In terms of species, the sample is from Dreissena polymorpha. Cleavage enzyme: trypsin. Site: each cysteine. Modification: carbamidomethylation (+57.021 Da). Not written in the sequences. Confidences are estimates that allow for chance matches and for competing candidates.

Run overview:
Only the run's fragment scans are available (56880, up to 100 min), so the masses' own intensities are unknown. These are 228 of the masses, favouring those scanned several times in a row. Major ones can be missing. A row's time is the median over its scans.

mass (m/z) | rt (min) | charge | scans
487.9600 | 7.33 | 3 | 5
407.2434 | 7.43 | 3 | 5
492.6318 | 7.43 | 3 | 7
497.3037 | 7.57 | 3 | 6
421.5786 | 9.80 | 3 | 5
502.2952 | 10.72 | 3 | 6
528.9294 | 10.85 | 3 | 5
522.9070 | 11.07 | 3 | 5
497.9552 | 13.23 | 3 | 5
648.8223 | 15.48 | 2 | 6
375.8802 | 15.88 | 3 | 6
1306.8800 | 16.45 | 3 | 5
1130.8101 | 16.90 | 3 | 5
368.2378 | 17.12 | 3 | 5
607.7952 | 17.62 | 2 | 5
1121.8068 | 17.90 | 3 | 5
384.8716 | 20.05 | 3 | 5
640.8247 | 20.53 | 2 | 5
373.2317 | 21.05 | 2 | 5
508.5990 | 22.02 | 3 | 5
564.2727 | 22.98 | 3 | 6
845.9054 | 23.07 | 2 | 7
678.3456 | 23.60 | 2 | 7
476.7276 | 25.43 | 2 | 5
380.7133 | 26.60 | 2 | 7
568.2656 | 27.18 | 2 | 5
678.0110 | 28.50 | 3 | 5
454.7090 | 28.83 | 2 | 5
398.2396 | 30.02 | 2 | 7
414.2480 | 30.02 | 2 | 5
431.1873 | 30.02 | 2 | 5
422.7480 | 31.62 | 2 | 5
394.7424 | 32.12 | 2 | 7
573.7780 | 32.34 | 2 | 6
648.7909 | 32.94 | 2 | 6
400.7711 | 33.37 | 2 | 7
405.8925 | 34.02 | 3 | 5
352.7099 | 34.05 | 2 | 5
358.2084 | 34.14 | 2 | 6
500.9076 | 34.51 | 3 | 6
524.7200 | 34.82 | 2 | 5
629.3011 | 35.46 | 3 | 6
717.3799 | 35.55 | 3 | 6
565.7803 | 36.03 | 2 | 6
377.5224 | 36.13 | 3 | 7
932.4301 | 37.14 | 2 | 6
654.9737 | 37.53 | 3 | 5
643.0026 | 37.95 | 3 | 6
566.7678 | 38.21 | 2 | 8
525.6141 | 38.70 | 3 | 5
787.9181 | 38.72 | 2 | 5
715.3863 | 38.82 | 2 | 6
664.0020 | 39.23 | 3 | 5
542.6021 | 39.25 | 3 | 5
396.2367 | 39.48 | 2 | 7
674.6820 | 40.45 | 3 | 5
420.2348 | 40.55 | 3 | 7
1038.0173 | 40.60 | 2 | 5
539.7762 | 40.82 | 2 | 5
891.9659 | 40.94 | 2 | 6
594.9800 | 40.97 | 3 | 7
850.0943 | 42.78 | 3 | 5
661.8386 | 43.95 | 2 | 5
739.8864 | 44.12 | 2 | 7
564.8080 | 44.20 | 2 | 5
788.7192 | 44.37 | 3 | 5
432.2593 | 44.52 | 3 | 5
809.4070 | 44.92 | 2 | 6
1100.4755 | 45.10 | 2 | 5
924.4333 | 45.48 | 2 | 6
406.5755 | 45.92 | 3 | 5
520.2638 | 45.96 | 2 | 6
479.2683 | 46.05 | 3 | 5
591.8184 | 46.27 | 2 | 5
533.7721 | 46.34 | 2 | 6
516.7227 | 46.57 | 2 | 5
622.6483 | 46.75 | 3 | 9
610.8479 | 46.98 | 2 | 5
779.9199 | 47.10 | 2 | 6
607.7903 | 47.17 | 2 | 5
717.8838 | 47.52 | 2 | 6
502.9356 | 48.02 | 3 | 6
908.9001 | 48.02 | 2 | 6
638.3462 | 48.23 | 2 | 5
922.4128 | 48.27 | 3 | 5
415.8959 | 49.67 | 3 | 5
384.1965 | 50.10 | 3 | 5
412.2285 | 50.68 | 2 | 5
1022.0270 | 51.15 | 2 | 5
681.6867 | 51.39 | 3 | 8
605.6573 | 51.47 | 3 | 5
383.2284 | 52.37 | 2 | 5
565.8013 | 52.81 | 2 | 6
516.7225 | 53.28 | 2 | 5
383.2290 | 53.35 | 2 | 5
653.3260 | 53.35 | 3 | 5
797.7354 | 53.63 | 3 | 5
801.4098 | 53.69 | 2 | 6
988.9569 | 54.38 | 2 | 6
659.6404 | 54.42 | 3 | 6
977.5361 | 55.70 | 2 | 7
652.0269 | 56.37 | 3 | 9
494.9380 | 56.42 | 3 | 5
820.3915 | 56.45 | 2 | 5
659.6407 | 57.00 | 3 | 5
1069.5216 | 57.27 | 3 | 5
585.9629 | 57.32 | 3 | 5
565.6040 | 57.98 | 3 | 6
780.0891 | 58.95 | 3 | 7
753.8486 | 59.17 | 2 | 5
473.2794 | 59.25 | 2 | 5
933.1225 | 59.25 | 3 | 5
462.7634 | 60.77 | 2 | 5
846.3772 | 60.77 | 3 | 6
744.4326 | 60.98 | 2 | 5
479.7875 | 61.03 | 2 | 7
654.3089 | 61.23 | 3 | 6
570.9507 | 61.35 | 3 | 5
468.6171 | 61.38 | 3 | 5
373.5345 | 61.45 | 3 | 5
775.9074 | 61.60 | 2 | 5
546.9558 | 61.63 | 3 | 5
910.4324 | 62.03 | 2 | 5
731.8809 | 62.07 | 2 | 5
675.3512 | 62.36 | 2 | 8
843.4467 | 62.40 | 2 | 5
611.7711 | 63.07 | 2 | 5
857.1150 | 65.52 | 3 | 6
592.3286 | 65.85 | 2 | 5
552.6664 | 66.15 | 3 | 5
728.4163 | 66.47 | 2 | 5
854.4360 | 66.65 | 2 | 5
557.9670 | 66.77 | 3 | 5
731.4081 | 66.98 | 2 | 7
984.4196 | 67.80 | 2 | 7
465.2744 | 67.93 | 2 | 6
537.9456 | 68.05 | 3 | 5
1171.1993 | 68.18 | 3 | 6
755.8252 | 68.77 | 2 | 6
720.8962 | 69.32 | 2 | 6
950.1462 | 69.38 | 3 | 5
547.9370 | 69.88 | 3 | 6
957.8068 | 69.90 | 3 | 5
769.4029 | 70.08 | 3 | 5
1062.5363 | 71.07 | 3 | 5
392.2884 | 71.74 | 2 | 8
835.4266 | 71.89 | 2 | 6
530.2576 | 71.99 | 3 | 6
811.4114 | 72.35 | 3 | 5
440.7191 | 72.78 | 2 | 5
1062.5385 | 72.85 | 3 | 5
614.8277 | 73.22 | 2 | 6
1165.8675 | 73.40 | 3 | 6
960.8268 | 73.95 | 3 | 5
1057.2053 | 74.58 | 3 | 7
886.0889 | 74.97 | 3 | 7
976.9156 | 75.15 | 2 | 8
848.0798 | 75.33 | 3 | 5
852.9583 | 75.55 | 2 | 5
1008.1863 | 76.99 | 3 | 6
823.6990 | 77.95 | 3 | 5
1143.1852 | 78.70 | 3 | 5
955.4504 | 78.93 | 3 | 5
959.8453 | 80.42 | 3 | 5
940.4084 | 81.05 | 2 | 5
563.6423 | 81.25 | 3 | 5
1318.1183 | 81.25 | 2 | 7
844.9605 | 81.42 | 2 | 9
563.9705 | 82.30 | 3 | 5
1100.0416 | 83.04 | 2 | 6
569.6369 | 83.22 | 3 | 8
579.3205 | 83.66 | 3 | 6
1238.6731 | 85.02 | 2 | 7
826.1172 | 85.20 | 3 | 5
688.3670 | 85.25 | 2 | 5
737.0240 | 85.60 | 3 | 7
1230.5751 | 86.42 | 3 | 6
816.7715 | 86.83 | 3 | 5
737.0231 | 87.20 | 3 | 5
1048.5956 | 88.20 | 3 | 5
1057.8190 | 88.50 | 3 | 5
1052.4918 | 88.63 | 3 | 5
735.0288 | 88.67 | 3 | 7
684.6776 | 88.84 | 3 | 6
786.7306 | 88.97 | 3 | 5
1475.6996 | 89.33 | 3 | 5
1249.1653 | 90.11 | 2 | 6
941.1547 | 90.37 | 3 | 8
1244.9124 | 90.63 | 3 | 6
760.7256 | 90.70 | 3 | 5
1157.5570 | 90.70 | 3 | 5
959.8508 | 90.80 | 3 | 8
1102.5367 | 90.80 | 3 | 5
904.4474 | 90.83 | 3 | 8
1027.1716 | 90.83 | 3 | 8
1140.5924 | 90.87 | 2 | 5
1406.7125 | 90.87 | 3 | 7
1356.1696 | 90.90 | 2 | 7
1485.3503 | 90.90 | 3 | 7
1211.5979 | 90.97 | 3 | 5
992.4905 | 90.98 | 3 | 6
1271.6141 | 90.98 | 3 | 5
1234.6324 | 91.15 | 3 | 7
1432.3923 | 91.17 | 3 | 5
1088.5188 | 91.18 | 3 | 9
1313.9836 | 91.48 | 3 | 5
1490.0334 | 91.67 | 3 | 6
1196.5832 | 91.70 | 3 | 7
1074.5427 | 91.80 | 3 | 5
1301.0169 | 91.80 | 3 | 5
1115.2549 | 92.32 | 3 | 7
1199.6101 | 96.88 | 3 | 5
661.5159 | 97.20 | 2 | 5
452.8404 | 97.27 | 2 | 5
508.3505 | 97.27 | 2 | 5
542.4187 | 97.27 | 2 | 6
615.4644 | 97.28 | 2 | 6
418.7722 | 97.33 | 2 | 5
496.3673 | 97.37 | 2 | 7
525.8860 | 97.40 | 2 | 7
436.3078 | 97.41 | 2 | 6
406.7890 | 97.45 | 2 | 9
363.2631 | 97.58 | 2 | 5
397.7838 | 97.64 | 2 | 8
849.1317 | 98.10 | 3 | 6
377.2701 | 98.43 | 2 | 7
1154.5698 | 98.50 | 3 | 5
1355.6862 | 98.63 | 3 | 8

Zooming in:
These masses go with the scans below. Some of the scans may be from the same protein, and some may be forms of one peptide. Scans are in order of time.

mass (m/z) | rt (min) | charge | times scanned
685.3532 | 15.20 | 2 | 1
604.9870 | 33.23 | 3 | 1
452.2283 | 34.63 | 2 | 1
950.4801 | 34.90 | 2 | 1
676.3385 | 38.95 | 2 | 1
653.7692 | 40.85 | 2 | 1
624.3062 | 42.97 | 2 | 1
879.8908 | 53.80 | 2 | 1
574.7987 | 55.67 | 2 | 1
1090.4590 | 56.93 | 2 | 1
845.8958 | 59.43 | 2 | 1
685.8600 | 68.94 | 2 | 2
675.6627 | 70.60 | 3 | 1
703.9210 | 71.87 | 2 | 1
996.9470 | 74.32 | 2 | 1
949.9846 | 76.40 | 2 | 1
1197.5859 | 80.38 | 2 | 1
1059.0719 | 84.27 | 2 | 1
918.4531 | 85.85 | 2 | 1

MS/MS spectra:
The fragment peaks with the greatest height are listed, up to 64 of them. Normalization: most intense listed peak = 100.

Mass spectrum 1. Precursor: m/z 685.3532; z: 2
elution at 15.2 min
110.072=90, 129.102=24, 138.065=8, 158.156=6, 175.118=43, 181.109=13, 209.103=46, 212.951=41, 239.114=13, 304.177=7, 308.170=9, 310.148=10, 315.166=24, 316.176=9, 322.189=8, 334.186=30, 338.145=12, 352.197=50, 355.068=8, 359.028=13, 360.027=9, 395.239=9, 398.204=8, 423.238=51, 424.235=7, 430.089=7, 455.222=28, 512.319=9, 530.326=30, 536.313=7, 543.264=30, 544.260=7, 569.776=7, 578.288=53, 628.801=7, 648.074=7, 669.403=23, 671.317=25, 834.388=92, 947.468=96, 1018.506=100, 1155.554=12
Labelled peaks: 110.072 [H immonium], 175.118 [y(1)], 181.109 [internal HA-CO], 209.103 [internal HA], 239.114 [internal TH], 310.148 [internal THA], 322.189 [internal HAI], 334.186 [b(3)-H2O], 352.197 [b(3)], 395.239 [a(4)], 423.238 [b(4)], 536.313 [b(5)], 543.264 [y(5)], 569.776 [y(10)-NH3 2+], 578.288 [y(10) 2+], 628.801 [y(11) 2+], 671.317 [y(6)], 834.388 [y(7)], 947.468 [y(8)], 1018.506 [y(9)], 1155.554 [y(10)]
Potential peptides:
1) ITHAIYQGSSHR [near certain]
From: Sushi, von Willebrand factor type A, EGF and pentraxin domain-containing protein 1 (DPMN_082738, A0A9D3Y9T2)

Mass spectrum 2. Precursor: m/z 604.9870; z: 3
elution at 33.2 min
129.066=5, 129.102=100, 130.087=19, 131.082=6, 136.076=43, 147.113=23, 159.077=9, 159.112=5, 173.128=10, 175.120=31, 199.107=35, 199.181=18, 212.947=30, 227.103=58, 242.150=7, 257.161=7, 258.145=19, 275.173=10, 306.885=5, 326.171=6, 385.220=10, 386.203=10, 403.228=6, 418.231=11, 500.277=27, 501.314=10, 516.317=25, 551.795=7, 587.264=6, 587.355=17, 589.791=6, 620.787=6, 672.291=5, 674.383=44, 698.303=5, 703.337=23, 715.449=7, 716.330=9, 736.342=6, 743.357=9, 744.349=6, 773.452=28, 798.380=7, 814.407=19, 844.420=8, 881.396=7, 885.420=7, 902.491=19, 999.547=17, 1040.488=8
Labelled peaks: 129.102 [y(1)-H2O], 130.087 [y(1)-NH3], 147.113 [y(1)], 257.161 [y(2)-H2O], 258.145 [y(2)-NH3], 275.173 [y(2)], 326.171 [b(3)-NH3], 385.220 [y(3)-H2O], 386.203 [y(3)-NH3], 403.228 [y(3)], 500.277 [y(9) 2+], 516.317 [y(4)], 587.355 [y(5)], 674.383 [y(6)], 743.357 [b(8)], 773.452 [y(7)], 814.407 [b(9)], 902.491 [y(8)], 999.547 [y(9)], 1040.488 [b(11)]
Potential peptides:
1) VKDNTGAGAPEVSALQQK [near certain]
From: Sushi, von Willebrand factor type A, EGF and pentraxin domain-containing protein 1 (DPMN_082738, A0A9D3Y9T2)

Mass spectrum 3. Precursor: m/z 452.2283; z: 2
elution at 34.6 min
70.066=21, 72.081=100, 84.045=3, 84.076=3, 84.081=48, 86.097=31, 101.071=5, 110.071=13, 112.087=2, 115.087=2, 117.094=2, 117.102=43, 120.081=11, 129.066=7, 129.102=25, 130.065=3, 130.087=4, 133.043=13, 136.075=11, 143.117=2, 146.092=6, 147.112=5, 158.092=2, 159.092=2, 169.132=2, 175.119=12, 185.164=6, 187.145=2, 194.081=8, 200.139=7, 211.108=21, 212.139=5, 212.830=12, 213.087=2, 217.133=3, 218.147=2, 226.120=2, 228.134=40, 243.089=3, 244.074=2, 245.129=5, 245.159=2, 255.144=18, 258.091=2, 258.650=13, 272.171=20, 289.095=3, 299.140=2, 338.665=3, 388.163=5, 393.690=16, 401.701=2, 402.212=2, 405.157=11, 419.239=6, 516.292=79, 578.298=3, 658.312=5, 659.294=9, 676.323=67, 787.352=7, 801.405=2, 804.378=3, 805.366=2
Labelled peaks: 70.066 [P immonium], 72.081 [V immonium], 84.045 [Q-NH3 immonium], 101.071 [Q immonium], 112.087 [R-NH3 immonium], 120.081 [F immonium], 133.043 [C(cam) immonium], 158.092 [y(1)-NH3], 175.119 [y(1)], 200.139 [a(2)], 211.108 [b(2)-NH3], 217.133 [internal PF-CO], 228.134 [b(2)], 245.129 [internal PF], 255.144 [y(2)-NH3], 258.091 [internal CP], 258.650 [y(4) 2+], 272.171 [y(2)], 289.095 [internal QC], 338.665 [y(5) 2+], 388.163 [b(3)], 402.212 [y(3)-NH3], 405.157 [internal CPF], 419.239 [y(3)], 516.292 [y(4)], 659.294 [y(5)-NH3], 676.323 [y(5)], 787.352 [y(6)-NH3], 804.378 [y(6)]
Potential peptides:
1) VQCPFPR [near certain]
From: Sushi, von Willebrand factor type A, EGF and pentraxin domain-containing protein 1 (DPMN_082738, A0A9D3Y9T2)

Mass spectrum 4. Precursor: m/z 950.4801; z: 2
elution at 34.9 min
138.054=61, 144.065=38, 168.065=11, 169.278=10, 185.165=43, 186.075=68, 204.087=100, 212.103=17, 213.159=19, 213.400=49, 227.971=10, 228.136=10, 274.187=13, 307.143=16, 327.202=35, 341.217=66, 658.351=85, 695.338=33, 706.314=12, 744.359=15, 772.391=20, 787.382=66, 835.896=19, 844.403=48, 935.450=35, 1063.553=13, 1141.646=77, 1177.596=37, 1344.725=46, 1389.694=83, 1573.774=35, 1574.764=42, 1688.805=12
Labelled peaks: 185.165 [a(2)], 212.103 [internal NP], 213.159 [b(2)], 228.136 [internal IN], 274.187 [y(2)], 327.202 [b(3)], 658.351 [y(6)], 695.338 [y(12) 2+], 772.391 [y(7)], 787.382 [y(14) 2+], 835.896 [y(15)-NH3 2+], 844.403 [y(15) 2+], 935.450 [y(8)], 1063.553 [y(9)], 1177.596 [y(10)], 1573.774 [y(14)], 1574.764 [y(14) iso1]
Potential peptides:
1) VINPSPDNKYNPGTEVR [near certain]
From: Sushi, von Willebrand factor type A, EGF and pentraxin domain-containing protein 1 (DPMN_082738, A0A9D3Y9T2)

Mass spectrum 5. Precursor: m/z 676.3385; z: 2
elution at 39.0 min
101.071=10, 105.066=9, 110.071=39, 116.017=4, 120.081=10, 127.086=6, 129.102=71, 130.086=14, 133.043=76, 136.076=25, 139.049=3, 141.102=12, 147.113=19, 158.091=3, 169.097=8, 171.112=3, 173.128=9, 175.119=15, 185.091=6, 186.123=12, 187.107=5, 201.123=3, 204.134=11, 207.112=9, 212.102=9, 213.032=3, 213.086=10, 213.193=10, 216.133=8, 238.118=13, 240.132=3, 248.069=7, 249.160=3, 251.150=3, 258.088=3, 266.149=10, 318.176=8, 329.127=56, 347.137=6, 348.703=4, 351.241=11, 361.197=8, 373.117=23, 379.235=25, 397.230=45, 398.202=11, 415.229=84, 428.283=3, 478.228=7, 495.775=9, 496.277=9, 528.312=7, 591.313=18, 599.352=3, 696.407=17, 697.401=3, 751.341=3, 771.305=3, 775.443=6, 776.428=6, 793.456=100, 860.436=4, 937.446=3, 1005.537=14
Labelled peaks: 129.102 [y(1)-H2O], 130.086 [y(1)-NH3], 133.043 [C(cam) immonium], 147.113 [y(1)], 169.097 [b(2)-H2O], 185.091 [internal PD-CO], 186.123 [y(2)-H2O], 187.107 [b(2)], 204.134 [y(2)], 212.102 [internal PN], 213.086 [internal PD], 248.069 [internal SC], 258.088 [internal CP], 266.149 [internal PPA], 318.176 [y(3)], 329.127 [b(3)-H2O], 347.137 [b(3)], 348.703 [y(7) 2+], 373.117 [internal CPD], 379.235 [internal PPAI], 397.230 [y(8) 2+], 398.202 [y(4)-NH3], 415.229 [y(4)], 478.228 [internal PDPPA], 528.312 [y(5)], 591.313 [internal PDPPAI], 599.352 [y(6)], 696.407 [y(7)], 776.428 [y(8)-NH3], 793.456 [y(8)], 937.446 [b(9)], 1005.537 [y(10)]
Potential peptides:
1) VSCPDPPAIPNGK [near certain]
From: Sushi, von Willebrand factor type A, EGF and pentraxin domain-containing protein 1 (DPMN_082738, A0A9D3Y9T2)

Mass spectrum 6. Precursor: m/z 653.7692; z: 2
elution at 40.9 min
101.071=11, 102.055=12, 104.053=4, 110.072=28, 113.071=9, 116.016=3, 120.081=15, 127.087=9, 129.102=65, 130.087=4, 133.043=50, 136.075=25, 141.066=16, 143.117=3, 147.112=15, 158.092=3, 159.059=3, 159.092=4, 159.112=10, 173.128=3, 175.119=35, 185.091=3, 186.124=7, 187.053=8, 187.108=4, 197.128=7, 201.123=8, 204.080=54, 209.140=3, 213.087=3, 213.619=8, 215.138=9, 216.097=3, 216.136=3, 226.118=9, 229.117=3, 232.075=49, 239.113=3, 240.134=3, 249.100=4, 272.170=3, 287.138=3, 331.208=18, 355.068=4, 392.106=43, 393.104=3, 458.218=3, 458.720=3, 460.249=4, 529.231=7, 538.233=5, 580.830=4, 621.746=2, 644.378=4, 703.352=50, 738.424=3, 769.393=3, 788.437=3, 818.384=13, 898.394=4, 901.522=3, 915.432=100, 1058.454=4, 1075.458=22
Labelled peaks: 102.055 [E immonium], 133.043 [a(1)], 158.092 [y(1)-NH3], 159.092 [W immonium], 175.119 [y(1)], 185.091 [internal PD-CO], 204.080 [a(2)], 213.087 [internal PD], 232.075 [b(2)], 331.208 [y(3)], 392.106 [b(3)], 458.218 [y(8) 2+], 458.720 [y(8) 2+ iso1], 460.249 [y(4)], 529.231 [y(9)-H2O 2+], 538.233 [y(9) 2+], 703.352 [y(6)], 818.384 [y(7)], 898.394 [y(8)-NH3], 915.432 [y(8)], 1075.458 [y(9)]
Potential peptides:
1) CACPDGWEGVR [near certain]
From: Sushi, von Willebrand factor type A, EGF and pentraxin domain-containing protein 1 (DPMN_082738, A0A9D3Y9T2)

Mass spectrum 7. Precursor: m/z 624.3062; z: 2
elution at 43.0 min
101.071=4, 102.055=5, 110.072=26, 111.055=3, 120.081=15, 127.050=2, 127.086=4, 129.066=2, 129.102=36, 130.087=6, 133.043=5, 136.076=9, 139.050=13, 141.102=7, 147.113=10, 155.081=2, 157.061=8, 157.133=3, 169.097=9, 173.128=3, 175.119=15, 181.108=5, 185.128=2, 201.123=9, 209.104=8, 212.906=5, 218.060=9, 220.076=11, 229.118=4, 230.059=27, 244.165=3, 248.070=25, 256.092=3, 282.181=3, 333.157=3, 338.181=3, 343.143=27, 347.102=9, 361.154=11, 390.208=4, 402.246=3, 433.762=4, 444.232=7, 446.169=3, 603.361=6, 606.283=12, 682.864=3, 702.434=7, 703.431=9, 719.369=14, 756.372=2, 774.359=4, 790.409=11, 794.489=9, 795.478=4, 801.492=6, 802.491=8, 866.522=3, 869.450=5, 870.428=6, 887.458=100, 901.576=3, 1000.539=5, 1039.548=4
Labelled peaks: 102.055 [E immonium], 133.043 [a(1)], 141.102 [internal PA-CO], 157.133 [internal AL-CO], 169.097 [internal PA], 173.128 [internal SI-CO], 175.119 [y(1)], 185.128 [internal AL], 201.123 [internal SI], 220.076 [a(2)], 230.059 [b(2)-H2O], 248.070 [b(2)], 282.181 [internal IPA], 333.157 [a(3)], 343.143 [b(3)-H2O], 361.154 [b(3)], 390.208 [y(3)], 444.232 [y(8) 2+], 606.283 [y(5)], 719.369 [y(6)], 790.409 [y(7)], 869.450 [y(8)-H2O], 870.428 [y(8)-NH3], 887.458 [y(8)], 1000.539 [y(9)]
Potential peptides:
1) CSIPALSENTR [near certain]
From: Sushi, von Willebrand factor type A, EGF and pentraxin domain-containing protein 1 (DPMN_082738, A0A9D3Y9T2)

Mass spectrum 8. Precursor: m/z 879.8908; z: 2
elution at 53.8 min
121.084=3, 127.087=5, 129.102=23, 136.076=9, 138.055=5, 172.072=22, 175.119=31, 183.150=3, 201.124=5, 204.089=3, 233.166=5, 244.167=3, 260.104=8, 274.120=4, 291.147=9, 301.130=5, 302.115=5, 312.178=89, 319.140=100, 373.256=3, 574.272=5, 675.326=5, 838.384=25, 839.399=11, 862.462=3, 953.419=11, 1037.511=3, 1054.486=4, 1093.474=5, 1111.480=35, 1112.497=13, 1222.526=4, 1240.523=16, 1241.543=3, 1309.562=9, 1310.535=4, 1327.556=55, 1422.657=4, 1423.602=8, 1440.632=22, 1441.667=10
Labelled peaks: 136.076 [Y immonium], 172.072 [b(2)], 175.119 [y(1)], 201.124 [internal IS], 291.147 [a(3)], 301.130 [b(3)-H2O], 302.115 [b(3)-NH3], 312.178 [y(2)], 319.140 [b(3)], 574.272 [y(4)], 675.326 [y(5)], 838.384 [y(6)], 953.419 [y(7)], 1093.474 [y(9)-H2O], 1111.480 [y(9)], 1240.523 [y(10)], 1310.535 [y(11)-NH3], 1327.556 [y(11)], 1423.602 [y(12)-NH3], 1440.632 [y(12)]
Potential peptides:
1) NGFISEGTDYTFDHR [near certain]
From: Sushi, von Willebrand factor type A, EGF and pentraxin domain-containing protein 1 (DPMN_082738, A0A9D3Y9T2)

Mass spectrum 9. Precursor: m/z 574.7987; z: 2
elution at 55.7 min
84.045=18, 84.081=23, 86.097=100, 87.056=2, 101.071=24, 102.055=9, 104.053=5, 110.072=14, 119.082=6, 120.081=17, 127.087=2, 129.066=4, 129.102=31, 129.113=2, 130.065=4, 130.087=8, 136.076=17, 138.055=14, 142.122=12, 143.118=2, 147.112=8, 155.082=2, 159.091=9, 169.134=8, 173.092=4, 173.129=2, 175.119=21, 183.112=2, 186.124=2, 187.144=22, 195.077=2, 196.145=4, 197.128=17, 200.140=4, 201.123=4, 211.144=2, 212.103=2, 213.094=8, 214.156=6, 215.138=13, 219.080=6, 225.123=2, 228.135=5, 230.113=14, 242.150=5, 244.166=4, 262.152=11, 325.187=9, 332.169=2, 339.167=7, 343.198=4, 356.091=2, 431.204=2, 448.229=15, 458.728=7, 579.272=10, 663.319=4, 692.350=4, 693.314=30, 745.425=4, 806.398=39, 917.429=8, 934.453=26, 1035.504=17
Labelled peaks: 84.045 [Q-NH3 immonium], 86.097 [L/I immonium], 87.056 [N immonium], 101.071 [Q immonium], 104.053 [M immonium], 129.113 [R immonium], 159.091 [W immonium], 175.119 [y(1)], 187.144 [a(2)], 197.128 [b(2)-H2O], 200.140 [internal LN-CO], 212.103 [internal TQ-H2O], 214.156 [internal QL-CO], 215.138 [b(2)], 228.135 [internal LN], 230.113 [internal TQ], 242.150 [internal QL], 262.152 [y(2)], 325.187 [b(3)-H2O], 343.198 [b(3)], 431.204 [y(3)-NH3], 448.229 [y(3)], 458.728 [y(7)-H2O 2+], 579.272 [y(4)], 693.314 [y(5)], 806.398 [y(6)], 917.429 [y(7)-NH3], 934.453 [y(7)], 1035.504 [y(8)]
Potential peptides:
1) ITQLNMWSR [near certain]
From: Sushi, von Willebrand factor type A, EGF and pentraxin domain-containing protein 1 (DPMN_082738, A0A9D3Y9T2)

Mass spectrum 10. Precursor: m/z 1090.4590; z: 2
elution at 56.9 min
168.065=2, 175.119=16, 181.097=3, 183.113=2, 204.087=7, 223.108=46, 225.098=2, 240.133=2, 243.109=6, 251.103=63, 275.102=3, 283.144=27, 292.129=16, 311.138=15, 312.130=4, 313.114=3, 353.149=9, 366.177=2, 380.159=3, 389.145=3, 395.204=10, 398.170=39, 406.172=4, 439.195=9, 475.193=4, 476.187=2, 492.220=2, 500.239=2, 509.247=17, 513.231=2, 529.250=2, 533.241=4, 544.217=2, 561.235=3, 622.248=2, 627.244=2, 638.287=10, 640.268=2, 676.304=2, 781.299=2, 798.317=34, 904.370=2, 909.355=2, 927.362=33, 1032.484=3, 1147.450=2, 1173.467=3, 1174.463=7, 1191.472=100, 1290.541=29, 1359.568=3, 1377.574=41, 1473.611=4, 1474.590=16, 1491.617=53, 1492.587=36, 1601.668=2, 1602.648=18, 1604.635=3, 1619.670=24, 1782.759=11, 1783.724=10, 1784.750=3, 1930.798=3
Labelled peaks: 175.119 [y(1)], 223.108 [a(2)], 243.109 [internal QN], 251.103 [b(2)], 283.144 [internal YF-CO], 292.129 [internal YQ], 311.138 [internal YF], 380.159 [b(3)-H2O], 395.204 [y(3)], 398.170 [b(3)], 406.172 [internal YQN], 439.195 [internal FYQ], 492.220 [y(4)-NH3], 509.247 [y(4)], 533.241 [a(4)], 561.235 [b(4)], 638.287 [y(5)], 781.299 [y(6)-NH3], 798.317 [y(6)], 909.355 [y(7)-H2O], 927.362 [y(7)], 1173.467 [y(9)-H2O], 1191.472 [y(9)], 1290.541 [y(10)], 1359.568 [y(11)-H2O], 1377.574 [y(11)], 1473.611 [y(12)-H2O], 1474.590 [y(12)-NH3], 1491.617 [y(12)], 1601.668 [y(13)-H2O], 1602.648 [y(13)-NH3], 1619.670 [y(13)]
Potential peptides:
1) SYFYQNSVTYECENGYR [near certain]
From: Sushi, von Willebrand factor type A, EGF and pentraxin domain-containing protein 1 (DPMN_082738, A0A9D3Y9T2)

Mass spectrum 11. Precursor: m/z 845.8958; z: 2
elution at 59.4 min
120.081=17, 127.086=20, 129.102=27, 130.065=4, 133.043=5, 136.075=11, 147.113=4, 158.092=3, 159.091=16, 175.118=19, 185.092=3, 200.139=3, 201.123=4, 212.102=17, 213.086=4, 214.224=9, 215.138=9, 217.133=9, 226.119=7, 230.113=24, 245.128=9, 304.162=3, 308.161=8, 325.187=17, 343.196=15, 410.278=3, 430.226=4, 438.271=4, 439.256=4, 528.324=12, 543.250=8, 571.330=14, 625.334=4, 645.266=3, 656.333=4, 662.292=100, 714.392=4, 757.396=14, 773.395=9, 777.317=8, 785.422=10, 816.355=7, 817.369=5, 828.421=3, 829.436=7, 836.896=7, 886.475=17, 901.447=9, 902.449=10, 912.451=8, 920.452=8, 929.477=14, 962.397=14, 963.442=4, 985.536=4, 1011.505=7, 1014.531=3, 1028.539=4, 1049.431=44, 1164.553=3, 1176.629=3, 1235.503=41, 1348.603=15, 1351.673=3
Labelled peaks: 133.043 [C(cam) immonium], 158.092 [y(1)-NH3], 159.091 [W immonium], 175.118 [y(1)], 212.102 [b(2)-H2O], 213.086 [b(2)-NH3], 215.138 [internal TL], 230.113 [b(2)], 304.162 [y(2)], 325.187 [b(3)-H2O], 343.196 [b(3)], 438.271 [b(4)-H2O], 439.256 [b(4)-NH3], 625.334 [b(5)-NH3], 645.266 [y(5)-NH3], 662.292 [y(5)], 777.317 [y(6)], 836.896 [p-H2O 2+], 962.397 [y(8)], 1049.431 [y(9)], 1235.503 [y(10)], 1348.603 [y(11)]
Potential peptides:
1) QTLLWSNADPTCER [near certain]
From: Sushi, von Willebrand factor type A, EGF and pentraxin domain-containing protein 1 (DPMN_082738, A0A9D3Y9T2)

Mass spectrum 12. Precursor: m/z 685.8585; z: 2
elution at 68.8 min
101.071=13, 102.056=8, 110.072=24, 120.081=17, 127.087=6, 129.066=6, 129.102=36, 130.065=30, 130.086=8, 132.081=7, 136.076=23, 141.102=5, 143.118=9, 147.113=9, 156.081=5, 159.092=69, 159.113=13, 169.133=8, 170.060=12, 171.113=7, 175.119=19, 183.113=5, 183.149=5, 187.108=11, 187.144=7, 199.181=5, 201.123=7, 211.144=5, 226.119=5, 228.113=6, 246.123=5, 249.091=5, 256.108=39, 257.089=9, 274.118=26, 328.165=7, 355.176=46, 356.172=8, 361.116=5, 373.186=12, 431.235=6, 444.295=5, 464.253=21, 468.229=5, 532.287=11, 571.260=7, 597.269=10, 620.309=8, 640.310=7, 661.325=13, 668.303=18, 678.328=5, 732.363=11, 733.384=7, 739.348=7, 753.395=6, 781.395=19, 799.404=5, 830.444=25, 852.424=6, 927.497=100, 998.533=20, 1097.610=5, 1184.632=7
Labelled peaks: 102.056 [E immonium], 129.102 [y(1)-H2O], 130.086 [y(1)-NH3], 143.118 [internal VA-CO], 147.113 [y(1)], 159.092 [W immonium], 159.113 [internal SV-CO], 171.113 [internal VA], 183.149 [internal PL-CO], 187.108 [internal SV], 211.144 [internal PL], 246.123 [a(2)], 256.108 [b(2)-H2O], 274.118 [b(2)], 355.176 [b(3)-H2O], 361.116 [internal CEA], 373.186 [b(3)], 464.253 [y(8) 2+], 468.229 [internal PPLC], 597.269 [internal PPLCE], 620.309 [y(5)], 668.303 [internal PPLCEA], 733.384 [y(6)], 830.444 [y(7)], 927.497 [y(8)], 998.533 [y(9)], 1097.610 [y(10)], 1184.632 [y(11)]
Potential peptides:
1) WSVAPPLCEAIK [near certain]
From: Sushi, von Willebrand factor type A, EGF and pentraxin domain-containing protein 1 (DPMN_082738, A0A9D3Y9T2)

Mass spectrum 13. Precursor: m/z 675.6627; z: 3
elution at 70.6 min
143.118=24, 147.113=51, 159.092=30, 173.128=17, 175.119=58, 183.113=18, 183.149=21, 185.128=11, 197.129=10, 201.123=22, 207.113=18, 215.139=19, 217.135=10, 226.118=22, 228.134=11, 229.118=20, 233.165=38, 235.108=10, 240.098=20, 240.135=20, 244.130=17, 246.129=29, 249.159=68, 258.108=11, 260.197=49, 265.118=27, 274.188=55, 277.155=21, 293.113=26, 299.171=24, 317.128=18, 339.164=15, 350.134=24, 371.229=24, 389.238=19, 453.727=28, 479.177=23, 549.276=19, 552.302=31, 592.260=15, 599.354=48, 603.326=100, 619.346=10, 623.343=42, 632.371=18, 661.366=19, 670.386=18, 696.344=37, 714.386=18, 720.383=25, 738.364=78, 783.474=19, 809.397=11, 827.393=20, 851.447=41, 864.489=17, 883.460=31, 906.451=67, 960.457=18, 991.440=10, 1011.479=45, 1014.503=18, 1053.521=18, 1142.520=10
Labelled peaks: 147.113 [y(1)], 249.159 [a(2)], 260.197 [y(2)], 277.155 [b(2)], 350.134 [internal DAY], 371.229 [y(3)-H2O], 389.238 [y(3)], 479.177 [internal DAYE], 552.302 [y(4)], 619.346 [b(5)], 623.343 [y(5)], 720.383 [b(6)], 738.364 [y(6)], 851.447 [y(7)], 883.460 [b(7)], 1011.479 [y(8)], 1014.503 [b(8)], 1142.520 [y(9)]
Potential peptides:
1) YLDKVTYMCLDAYELK [near certain]
From: Sushi, von Willebrand factor type A, EGF and pentraxin domain-containing protein 1 (DPMN_082738, A0A9D3Y9T2)

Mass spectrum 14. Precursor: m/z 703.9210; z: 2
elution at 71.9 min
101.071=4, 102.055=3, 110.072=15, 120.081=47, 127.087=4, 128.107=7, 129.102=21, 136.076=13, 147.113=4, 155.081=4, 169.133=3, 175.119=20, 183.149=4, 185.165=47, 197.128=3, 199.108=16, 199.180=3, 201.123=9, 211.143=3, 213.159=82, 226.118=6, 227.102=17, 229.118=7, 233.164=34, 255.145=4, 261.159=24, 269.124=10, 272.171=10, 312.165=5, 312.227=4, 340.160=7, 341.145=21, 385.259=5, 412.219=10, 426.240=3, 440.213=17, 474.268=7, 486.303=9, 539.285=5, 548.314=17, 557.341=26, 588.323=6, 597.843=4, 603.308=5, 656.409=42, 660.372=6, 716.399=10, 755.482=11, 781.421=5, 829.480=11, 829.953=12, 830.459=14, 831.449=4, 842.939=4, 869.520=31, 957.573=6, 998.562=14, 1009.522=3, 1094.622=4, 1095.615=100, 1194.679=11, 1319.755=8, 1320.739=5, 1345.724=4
Labelled peaks: 102.055 [E immonium], 169.133 [internal VP-CO], 175.119 [y(1)], 183.149 [internal LP-CO], 185.165 [a(2)], 197.128 [internal VP], 199.108 [internal PE-CO], 211.143 [internal LP], 213.159 [b(2)], 227.102 [internal PE], 255.145 [y(2)-NH3], 272.171 [y(2)], 312.227 [b(3)], 341.145 [internal PEN], 385.259 [y(3)], 440.213 [internal VPEN], 486.303 [y(4)], 539.285 [internal PENVV], 548.314 [y(10) 2+], 557.341 [y(5)], 597.843 [y(11) 2+], 656.409 [y(6)], 755.482 [y(7)], 869.520 [y(8)], 998.562 [y(9)], 1095.615 [y(10)], 1194.679 [y(11)]
Potential peptides:
1) LVVPENVVATLPR [near certain]
From: Sushi, von Willebrand factor type A, EGF and pentraxin domain-containing protein 1 (DPMN_082738, A0A9D3Y9T2)

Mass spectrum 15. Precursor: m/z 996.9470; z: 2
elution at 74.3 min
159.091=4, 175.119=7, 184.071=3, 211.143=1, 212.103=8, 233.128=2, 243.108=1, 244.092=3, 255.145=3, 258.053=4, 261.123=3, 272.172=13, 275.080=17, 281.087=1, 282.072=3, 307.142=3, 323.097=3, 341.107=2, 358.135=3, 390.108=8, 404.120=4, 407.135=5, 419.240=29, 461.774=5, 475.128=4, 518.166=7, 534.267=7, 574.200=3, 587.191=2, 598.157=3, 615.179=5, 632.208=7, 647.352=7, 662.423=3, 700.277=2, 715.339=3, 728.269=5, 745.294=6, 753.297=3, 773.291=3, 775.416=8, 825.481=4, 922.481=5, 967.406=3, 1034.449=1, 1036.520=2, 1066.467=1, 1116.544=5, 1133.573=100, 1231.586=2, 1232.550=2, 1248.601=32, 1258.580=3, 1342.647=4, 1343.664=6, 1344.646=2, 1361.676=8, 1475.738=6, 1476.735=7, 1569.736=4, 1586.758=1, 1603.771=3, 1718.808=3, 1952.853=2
Labelled peaks: 175.119 [y(1)], 212.103 [internal PN], 243.108 [internal QN], 244.092 [internal DQ], 255.145 [y(2)-NH3], 258.053 [b(2)-NH3], 272.172 [y(2)], 275.080 [b(2)], 358.135 [internal DQN], 390.108 [b(3)], 404.120 [internal CDQ], 419.240 [y(3)], 518.166 [b(4)], 534.267 [y(4)], 615.179 [b(5)-NH3], 632.208 [b(5)], 647.352 [y(5)], 715.339 [internal PNFQLD], 728.269 [b(6)-NH3], 745.294 [b(6)], 775.416 [y(6)], 922.481 [y(7)], 1036.520 [y(8)], 1116.544 [y(9)-NH3], 1133.573 [y(9)], 1231.586 [y(10)-NH3], 1248.601 [y(10)], 1343.664 [y(11)-H2O], 1344.646 [y(11)-NH3], 1361.676 [y(11)], 1475.738 [y(12)], 1476.735 [y(12) iso1], 1586.758 [y(13)-NH3], 1603.771 [y(13)], 1718.808 [y(14)]
Potential peptides:
1) NCDQNIDPNFQLDFPR [near certain]
From: Sushi, von Willebrand factor type A, EGF and pentraxin domain-containing protein 1 (DPMN_082738, A0A9D3Y9T2)

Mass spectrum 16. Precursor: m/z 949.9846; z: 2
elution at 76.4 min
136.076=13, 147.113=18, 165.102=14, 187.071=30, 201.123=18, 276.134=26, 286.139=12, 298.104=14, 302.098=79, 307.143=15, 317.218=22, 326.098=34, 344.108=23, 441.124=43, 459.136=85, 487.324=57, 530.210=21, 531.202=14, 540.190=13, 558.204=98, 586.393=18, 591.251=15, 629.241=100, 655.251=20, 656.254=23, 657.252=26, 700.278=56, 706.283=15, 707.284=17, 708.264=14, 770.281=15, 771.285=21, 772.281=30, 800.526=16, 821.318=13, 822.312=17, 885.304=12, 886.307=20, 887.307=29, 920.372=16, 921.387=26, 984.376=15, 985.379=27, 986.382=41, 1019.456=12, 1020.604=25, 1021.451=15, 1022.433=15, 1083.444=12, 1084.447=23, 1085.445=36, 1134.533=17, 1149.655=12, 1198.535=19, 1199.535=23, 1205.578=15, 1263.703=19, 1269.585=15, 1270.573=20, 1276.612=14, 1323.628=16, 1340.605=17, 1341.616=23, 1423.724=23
Labelled peaks: 136.076 [Y immonium], 147.113 [y(1)], 201.123 [b(2)], 317.218 [y(3)], 487.324 [y(5)], 586.393 [y(6)], 800.526 [y(8)], 1020.604 [y(10)], 1149.655 [y(11)], 1263.703 [y(12)], 1423.724 [y(13)]
Potential peptides:
1) VTFQCNEGYTLVGLGLK [very likely]
From: Sushi, von Willebrand factor type A, EGF and pentraxin domain-containing protein 1 (DPMN_082738, A0A9D3Y9T2)

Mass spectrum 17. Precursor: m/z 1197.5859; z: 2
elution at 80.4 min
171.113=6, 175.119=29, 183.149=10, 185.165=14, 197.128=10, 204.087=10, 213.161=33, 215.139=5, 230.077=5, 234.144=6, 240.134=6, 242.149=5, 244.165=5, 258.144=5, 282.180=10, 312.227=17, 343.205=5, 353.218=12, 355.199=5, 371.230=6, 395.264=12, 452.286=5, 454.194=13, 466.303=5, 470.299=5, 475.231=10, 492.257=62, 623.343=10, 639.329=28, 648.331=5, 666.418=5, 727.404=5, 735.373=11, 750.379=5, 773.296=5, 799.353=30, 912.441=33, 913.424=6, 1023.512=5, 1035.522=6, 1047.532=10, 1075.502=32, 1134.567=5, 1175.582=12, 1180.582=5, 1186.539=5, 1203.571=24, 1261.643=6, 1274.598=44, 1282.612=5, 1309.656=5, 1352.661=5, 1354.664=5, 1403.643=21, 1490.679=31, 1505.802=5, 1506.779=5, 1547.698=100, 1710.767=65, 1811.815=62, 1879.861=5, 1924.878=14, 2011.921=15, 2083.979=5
Labelled peaks: 171.113 [internal VA], 175.119 [y(1)], 185.165 [a(2)], 197.128 [internal LT-H2O], 213.161 [b(2)], 215.139 [internal LT], 240.134 [internal VAS-H2O], 258.144 [internal VAS], 312.227 [b(3)], 371.230 [internal LVAS], 452.286 [b(5)-H2O], 470.299 [b(5)], 475.231 [y(4)-NH3], 492.257 [y(4)], 639.329 [y(5)], 666.418 [b(7)-H2O], 799.353 [y(6)], 912.441 [y(7)], 1075.502 [y(8)], 1186.539 [y(9)-NH3], 1203.571 [y(9)], 1274.598 [y(10)], 1403.643 [y(11)], 1490.679 [y(12)], 1547.698 [y(13)], 1710.767 [y(14)], 1811.815 [y(15)], 1924.878 [y(16)], 2011.921 [y(17)]
Potential peptides:
1) VLVASLTYGSEAQYLCFPGYR [very likely]
From: Sushi, von Willebrand factor type A, EGF and pentraxin domain-containing protein 1 (DPMN_082738, A0A9D3Y9T2)

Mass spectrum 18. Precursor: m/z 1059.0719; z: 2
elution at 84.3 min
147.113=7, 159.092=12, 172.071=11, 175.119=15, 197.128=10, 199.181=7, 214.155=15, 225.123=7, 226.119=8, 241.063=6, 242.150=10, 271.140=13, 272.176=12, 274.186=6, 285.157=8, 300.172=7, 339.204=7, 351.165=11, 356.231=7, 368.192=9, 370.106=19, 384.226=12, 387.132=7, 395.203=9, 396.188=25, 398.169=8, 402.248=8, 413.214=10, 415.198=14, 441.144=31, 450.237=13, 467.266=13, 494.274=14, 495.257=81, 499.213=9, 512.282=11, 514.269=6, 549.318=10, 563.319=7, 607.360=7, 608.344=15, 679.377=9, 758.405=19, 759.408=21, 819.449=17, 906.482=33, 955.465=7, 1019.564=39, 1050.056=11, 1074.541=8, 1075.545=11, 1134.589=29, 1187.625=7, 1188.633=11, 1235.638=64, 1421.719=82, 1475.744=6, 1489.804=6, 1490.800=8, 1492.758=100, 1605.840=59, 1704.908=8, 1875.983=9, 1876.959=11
Labelled peaks: 159.092 [W immonium], 172.071 [internal GN], 175.119 [y(1)], 214.155 [a(2)], 225.123 [b(2)-NH3], 242.150 [b(2)], 271.140 [internal GNV], 274.186 [y(2)], 285.157 [internal LGN], 384.226 [internal LGNV], 395.203 [b(4)-H2O], 396.188 [b(4)-NH3], 402.248 [y(4)], 413.214 [b(4)], 494.274 [b(5)-H2O], 495.257 [b(5)-NH3], 512.282 [b(5)], 549.318 [y(5)], 607.360 [b(6)-H2O], 608.344 [b(6)-NH3], 679.377 [b(7)-NH3], 819.449 [y(8)], 906.482 [y(9)], 1019.564 [y(10)], 1050.056 [p-H2O 2+], 1134.589 [y(11)], 1235.638 [y(12)], 1421.719 [y(13)], 1475.744 [y(14)-NH3], 1492.758 [y(14)], 1605.840 [y(15)], 1704.908 [y(16)], 1875.983 [y(18)]
Potential peptides:
1) QLGNVIAWTDISGNVFGAVR [very likely]
From: Sushi, von Willebrand factor type A, EGF and pentraxin domain-containing protein 1 (DPMN_082738, A0A9D3Y9T2)

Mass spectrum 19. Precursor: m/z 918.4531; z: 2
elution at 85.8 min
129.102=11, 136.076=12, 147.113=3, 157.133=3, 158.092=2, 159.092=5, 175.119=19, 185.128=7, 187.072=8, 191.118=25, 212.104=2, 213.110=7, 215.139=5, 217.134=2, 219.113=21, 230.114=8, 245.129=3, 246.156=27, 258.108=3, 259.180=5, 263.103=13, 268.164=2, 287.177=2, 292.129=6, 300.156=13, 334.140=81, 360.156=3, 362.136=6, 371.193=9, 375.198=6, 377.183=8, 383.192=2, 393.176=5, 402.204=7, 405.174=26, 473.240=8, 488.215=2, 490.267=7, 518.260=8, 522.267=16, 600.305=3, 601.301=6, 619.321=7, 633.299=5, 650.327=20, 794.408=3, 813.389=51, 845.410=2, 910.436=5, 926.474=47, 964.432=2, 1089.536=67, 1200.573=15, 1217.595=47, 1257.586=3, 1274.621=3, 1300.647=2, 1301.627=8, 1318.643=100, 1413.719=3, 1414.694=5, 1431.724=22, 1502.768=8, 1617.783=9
Labelled peaks: 136.076 [Y immonium], 157.133 [internal AL-CO], 158.092 [y(1)-NH3], 175.119 [y(1)], 185.128 [internal AL], 187.072 [internal DA], 191.118 [a(2)], 212.104 [internal TQ-H2O], 215.139 [internal LT], 219.113 [b(2)], 230.114 [internal TQ], 246.156 [y(2)], 263.103 [internal FD], 292.129 [internal QY], 300.156 [internal DAL], 334.140 [b(3)], 375.198 [y(3)], 377.183 [a(4)], 393.176 [internal TQY], 405.174 [b(4)], 490.267 [a(5)], 518.260 [b(5)], 522.267 [y(4)], 601.301 [b(6)-H2O], 633.299 [y(5)-NH3], 650.327 [y(5)], 813.389 [y(6)], 910.436 [b(8)], 926.474 [y(7)], 1089.536 [y(8)], 1200.573 [y(9)-NH3], 1217.595 [y(9)], 1301.627 [y(10)-NH3], 1318.643 [y(10)], 1413.719 [y(11)-H2O], 1414.694 [y(11)-NH3], 1431.724 [y(11)], 1502.768 [y(12)], 1617.783 [y(13)]
Potential peptides:
1) AFDALTQYLYQFEAR [near certain]
From: Sushi, von Willebrand factor type A, EGF and pentraxin domain-containing protein 1 (DPMN_082738, A0A9D3Y9T2)

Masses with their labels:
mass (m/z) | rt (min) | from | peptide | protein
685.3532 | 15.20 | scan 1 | ITHAIYQGSSHR | Sushi, von Willebrand factor type A, EGF and pentraxin domain-containing protein 1 (A0A9D3Y9T2)
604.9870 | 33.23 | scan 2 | VKDNTGAGAPEVSALQQK | Sushi, von Willebrand factor type A, EGF and pentraxin domain-containing protein 1 (A0A9D3Y9T2)
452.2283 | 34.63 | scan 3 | VQCPFPR | Sushi, von Willebrand factor type A, EGF and pentraxin domain-containing protein 1 (A0A9D3Y9T2)
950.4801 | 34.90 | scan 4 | VINPSPDNKYNPGTEVR | Sushi, von Willebrand factor type A, EGF and pentraxin domain-containing protein 1 (A0A9D3Y9T2)
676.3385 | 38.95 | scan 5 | VSCPDPPAIPNGK | Sushi, von Willebrand factor type A, EGF and pentraxin domain-containing protein 1 (A0A9D3Y9T2)
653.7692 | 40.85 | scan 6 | CACPDGWEGVR | Sushi, von Willebrand factor type A, EGF and pentraxin domain-containing protein 1 (A0A9D3Y9T2)
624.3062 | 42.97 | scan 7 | CSIPALSENTR | Sushi, von Willebrand factor type A, EGF and pentraxin domain-containing protein 1 (A0A9D3Y9T2)
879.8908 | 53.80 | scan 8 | NGFISEGTDYTFDHR | Sushi, von Willebrand factor type A, EGF and pentraxin domain-containing protein 1 (A0A9D3Y9T2)
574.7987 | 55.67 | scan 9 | ITQLNMWSR | Sushi, von Willebrand factor type A, EGF and pentraxin domain-containing protein 1 (A0A9D3Y9T2)
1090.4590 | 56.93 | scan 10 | SYFYQNSVTYECENGYR | Sushi, von Willebrand factor type A, EGF and pentraxin domain-containing protein 1 (A0A9D3Y9T2)
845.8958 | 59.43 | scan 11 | QTLLWSNADPTCER | Sushi, von Willebrand factor type A, EGF and pentraxin domain-containing protein 1 (A0A9D3Y9T2)
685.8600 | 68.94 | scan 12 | WSVAPPLCEAIK | Sushi, von Willebrand factor type A, EGF and pentraxin domain-containing protein 1 (A0A9D3Y9T2)
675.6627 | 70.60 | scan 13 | YLDKVTYMCLDAYELK | Sushi, von Willebrand factor type A, EGF and pentraxin domain-containing protein 1 (A0A9D3Y9T2)
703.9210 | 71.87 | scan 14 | LVVPENVVATLPR | Sushi, von Willebrand factor type A, EGF and pentraxin domain-containing protein 1 (A0A9D3Y9T2)
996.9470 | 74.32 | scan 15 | NCDQNIDPNFQLDFPR | Sushi, von Willebrand factor type A, EGF and pentraxin domain-containing protein 1 (A0A9D3Y9T2)
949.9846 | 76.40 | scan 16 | VTFQCNEGYTLVGLGLK | Sushi, von Willebrand factor type A, EGF and pentraxin domain-containing protein 1 (A0A9D3Y9T2)
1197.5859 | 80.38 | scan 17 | VLVASLTYGSEAQYLCFPGYR | Sushi, von Willebrand factor type A, EGF and pentraxin domain-containing protein 1 (A0A9D3Y9T2)
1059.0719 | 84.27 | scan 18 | QLGNVIAWTDISGNVFGAVR | Sushi, von Willebrand factor type A, EGF and pentraxin domain-containing protein 1 (A0A9D3Y9T2)
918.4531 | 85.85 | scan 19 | AFDALTQYLYQFEAR | Sushi, von Willebrand factor type A, EGF and pentraxin domain-containing protein 1 (A0A9D3Y9T2)

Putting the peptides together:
- Scans 1, 2, 3, 4, 5, 6, 7, 8, 9, 10, 11, 12, 13, 14, 15, 16, 17, 18 and 19: 19 peptides of Sushi, von Willebrand factor type A, EGF and pentraxin domain-containing protein 1 (DPMN_082738, A0A9D3Y9T2). These scans cover residues 902-919, 1387-1402, 1542-1550, 1567-1586, 1654-1660, 1664-1678, 1715-1742, 2037-2053, 2068-2079, 2691-2707, 2712-2738, 2789-2801, 2976-2990, 3037-3057, 3149-3176 and 3612-3622 of its 3661 residues.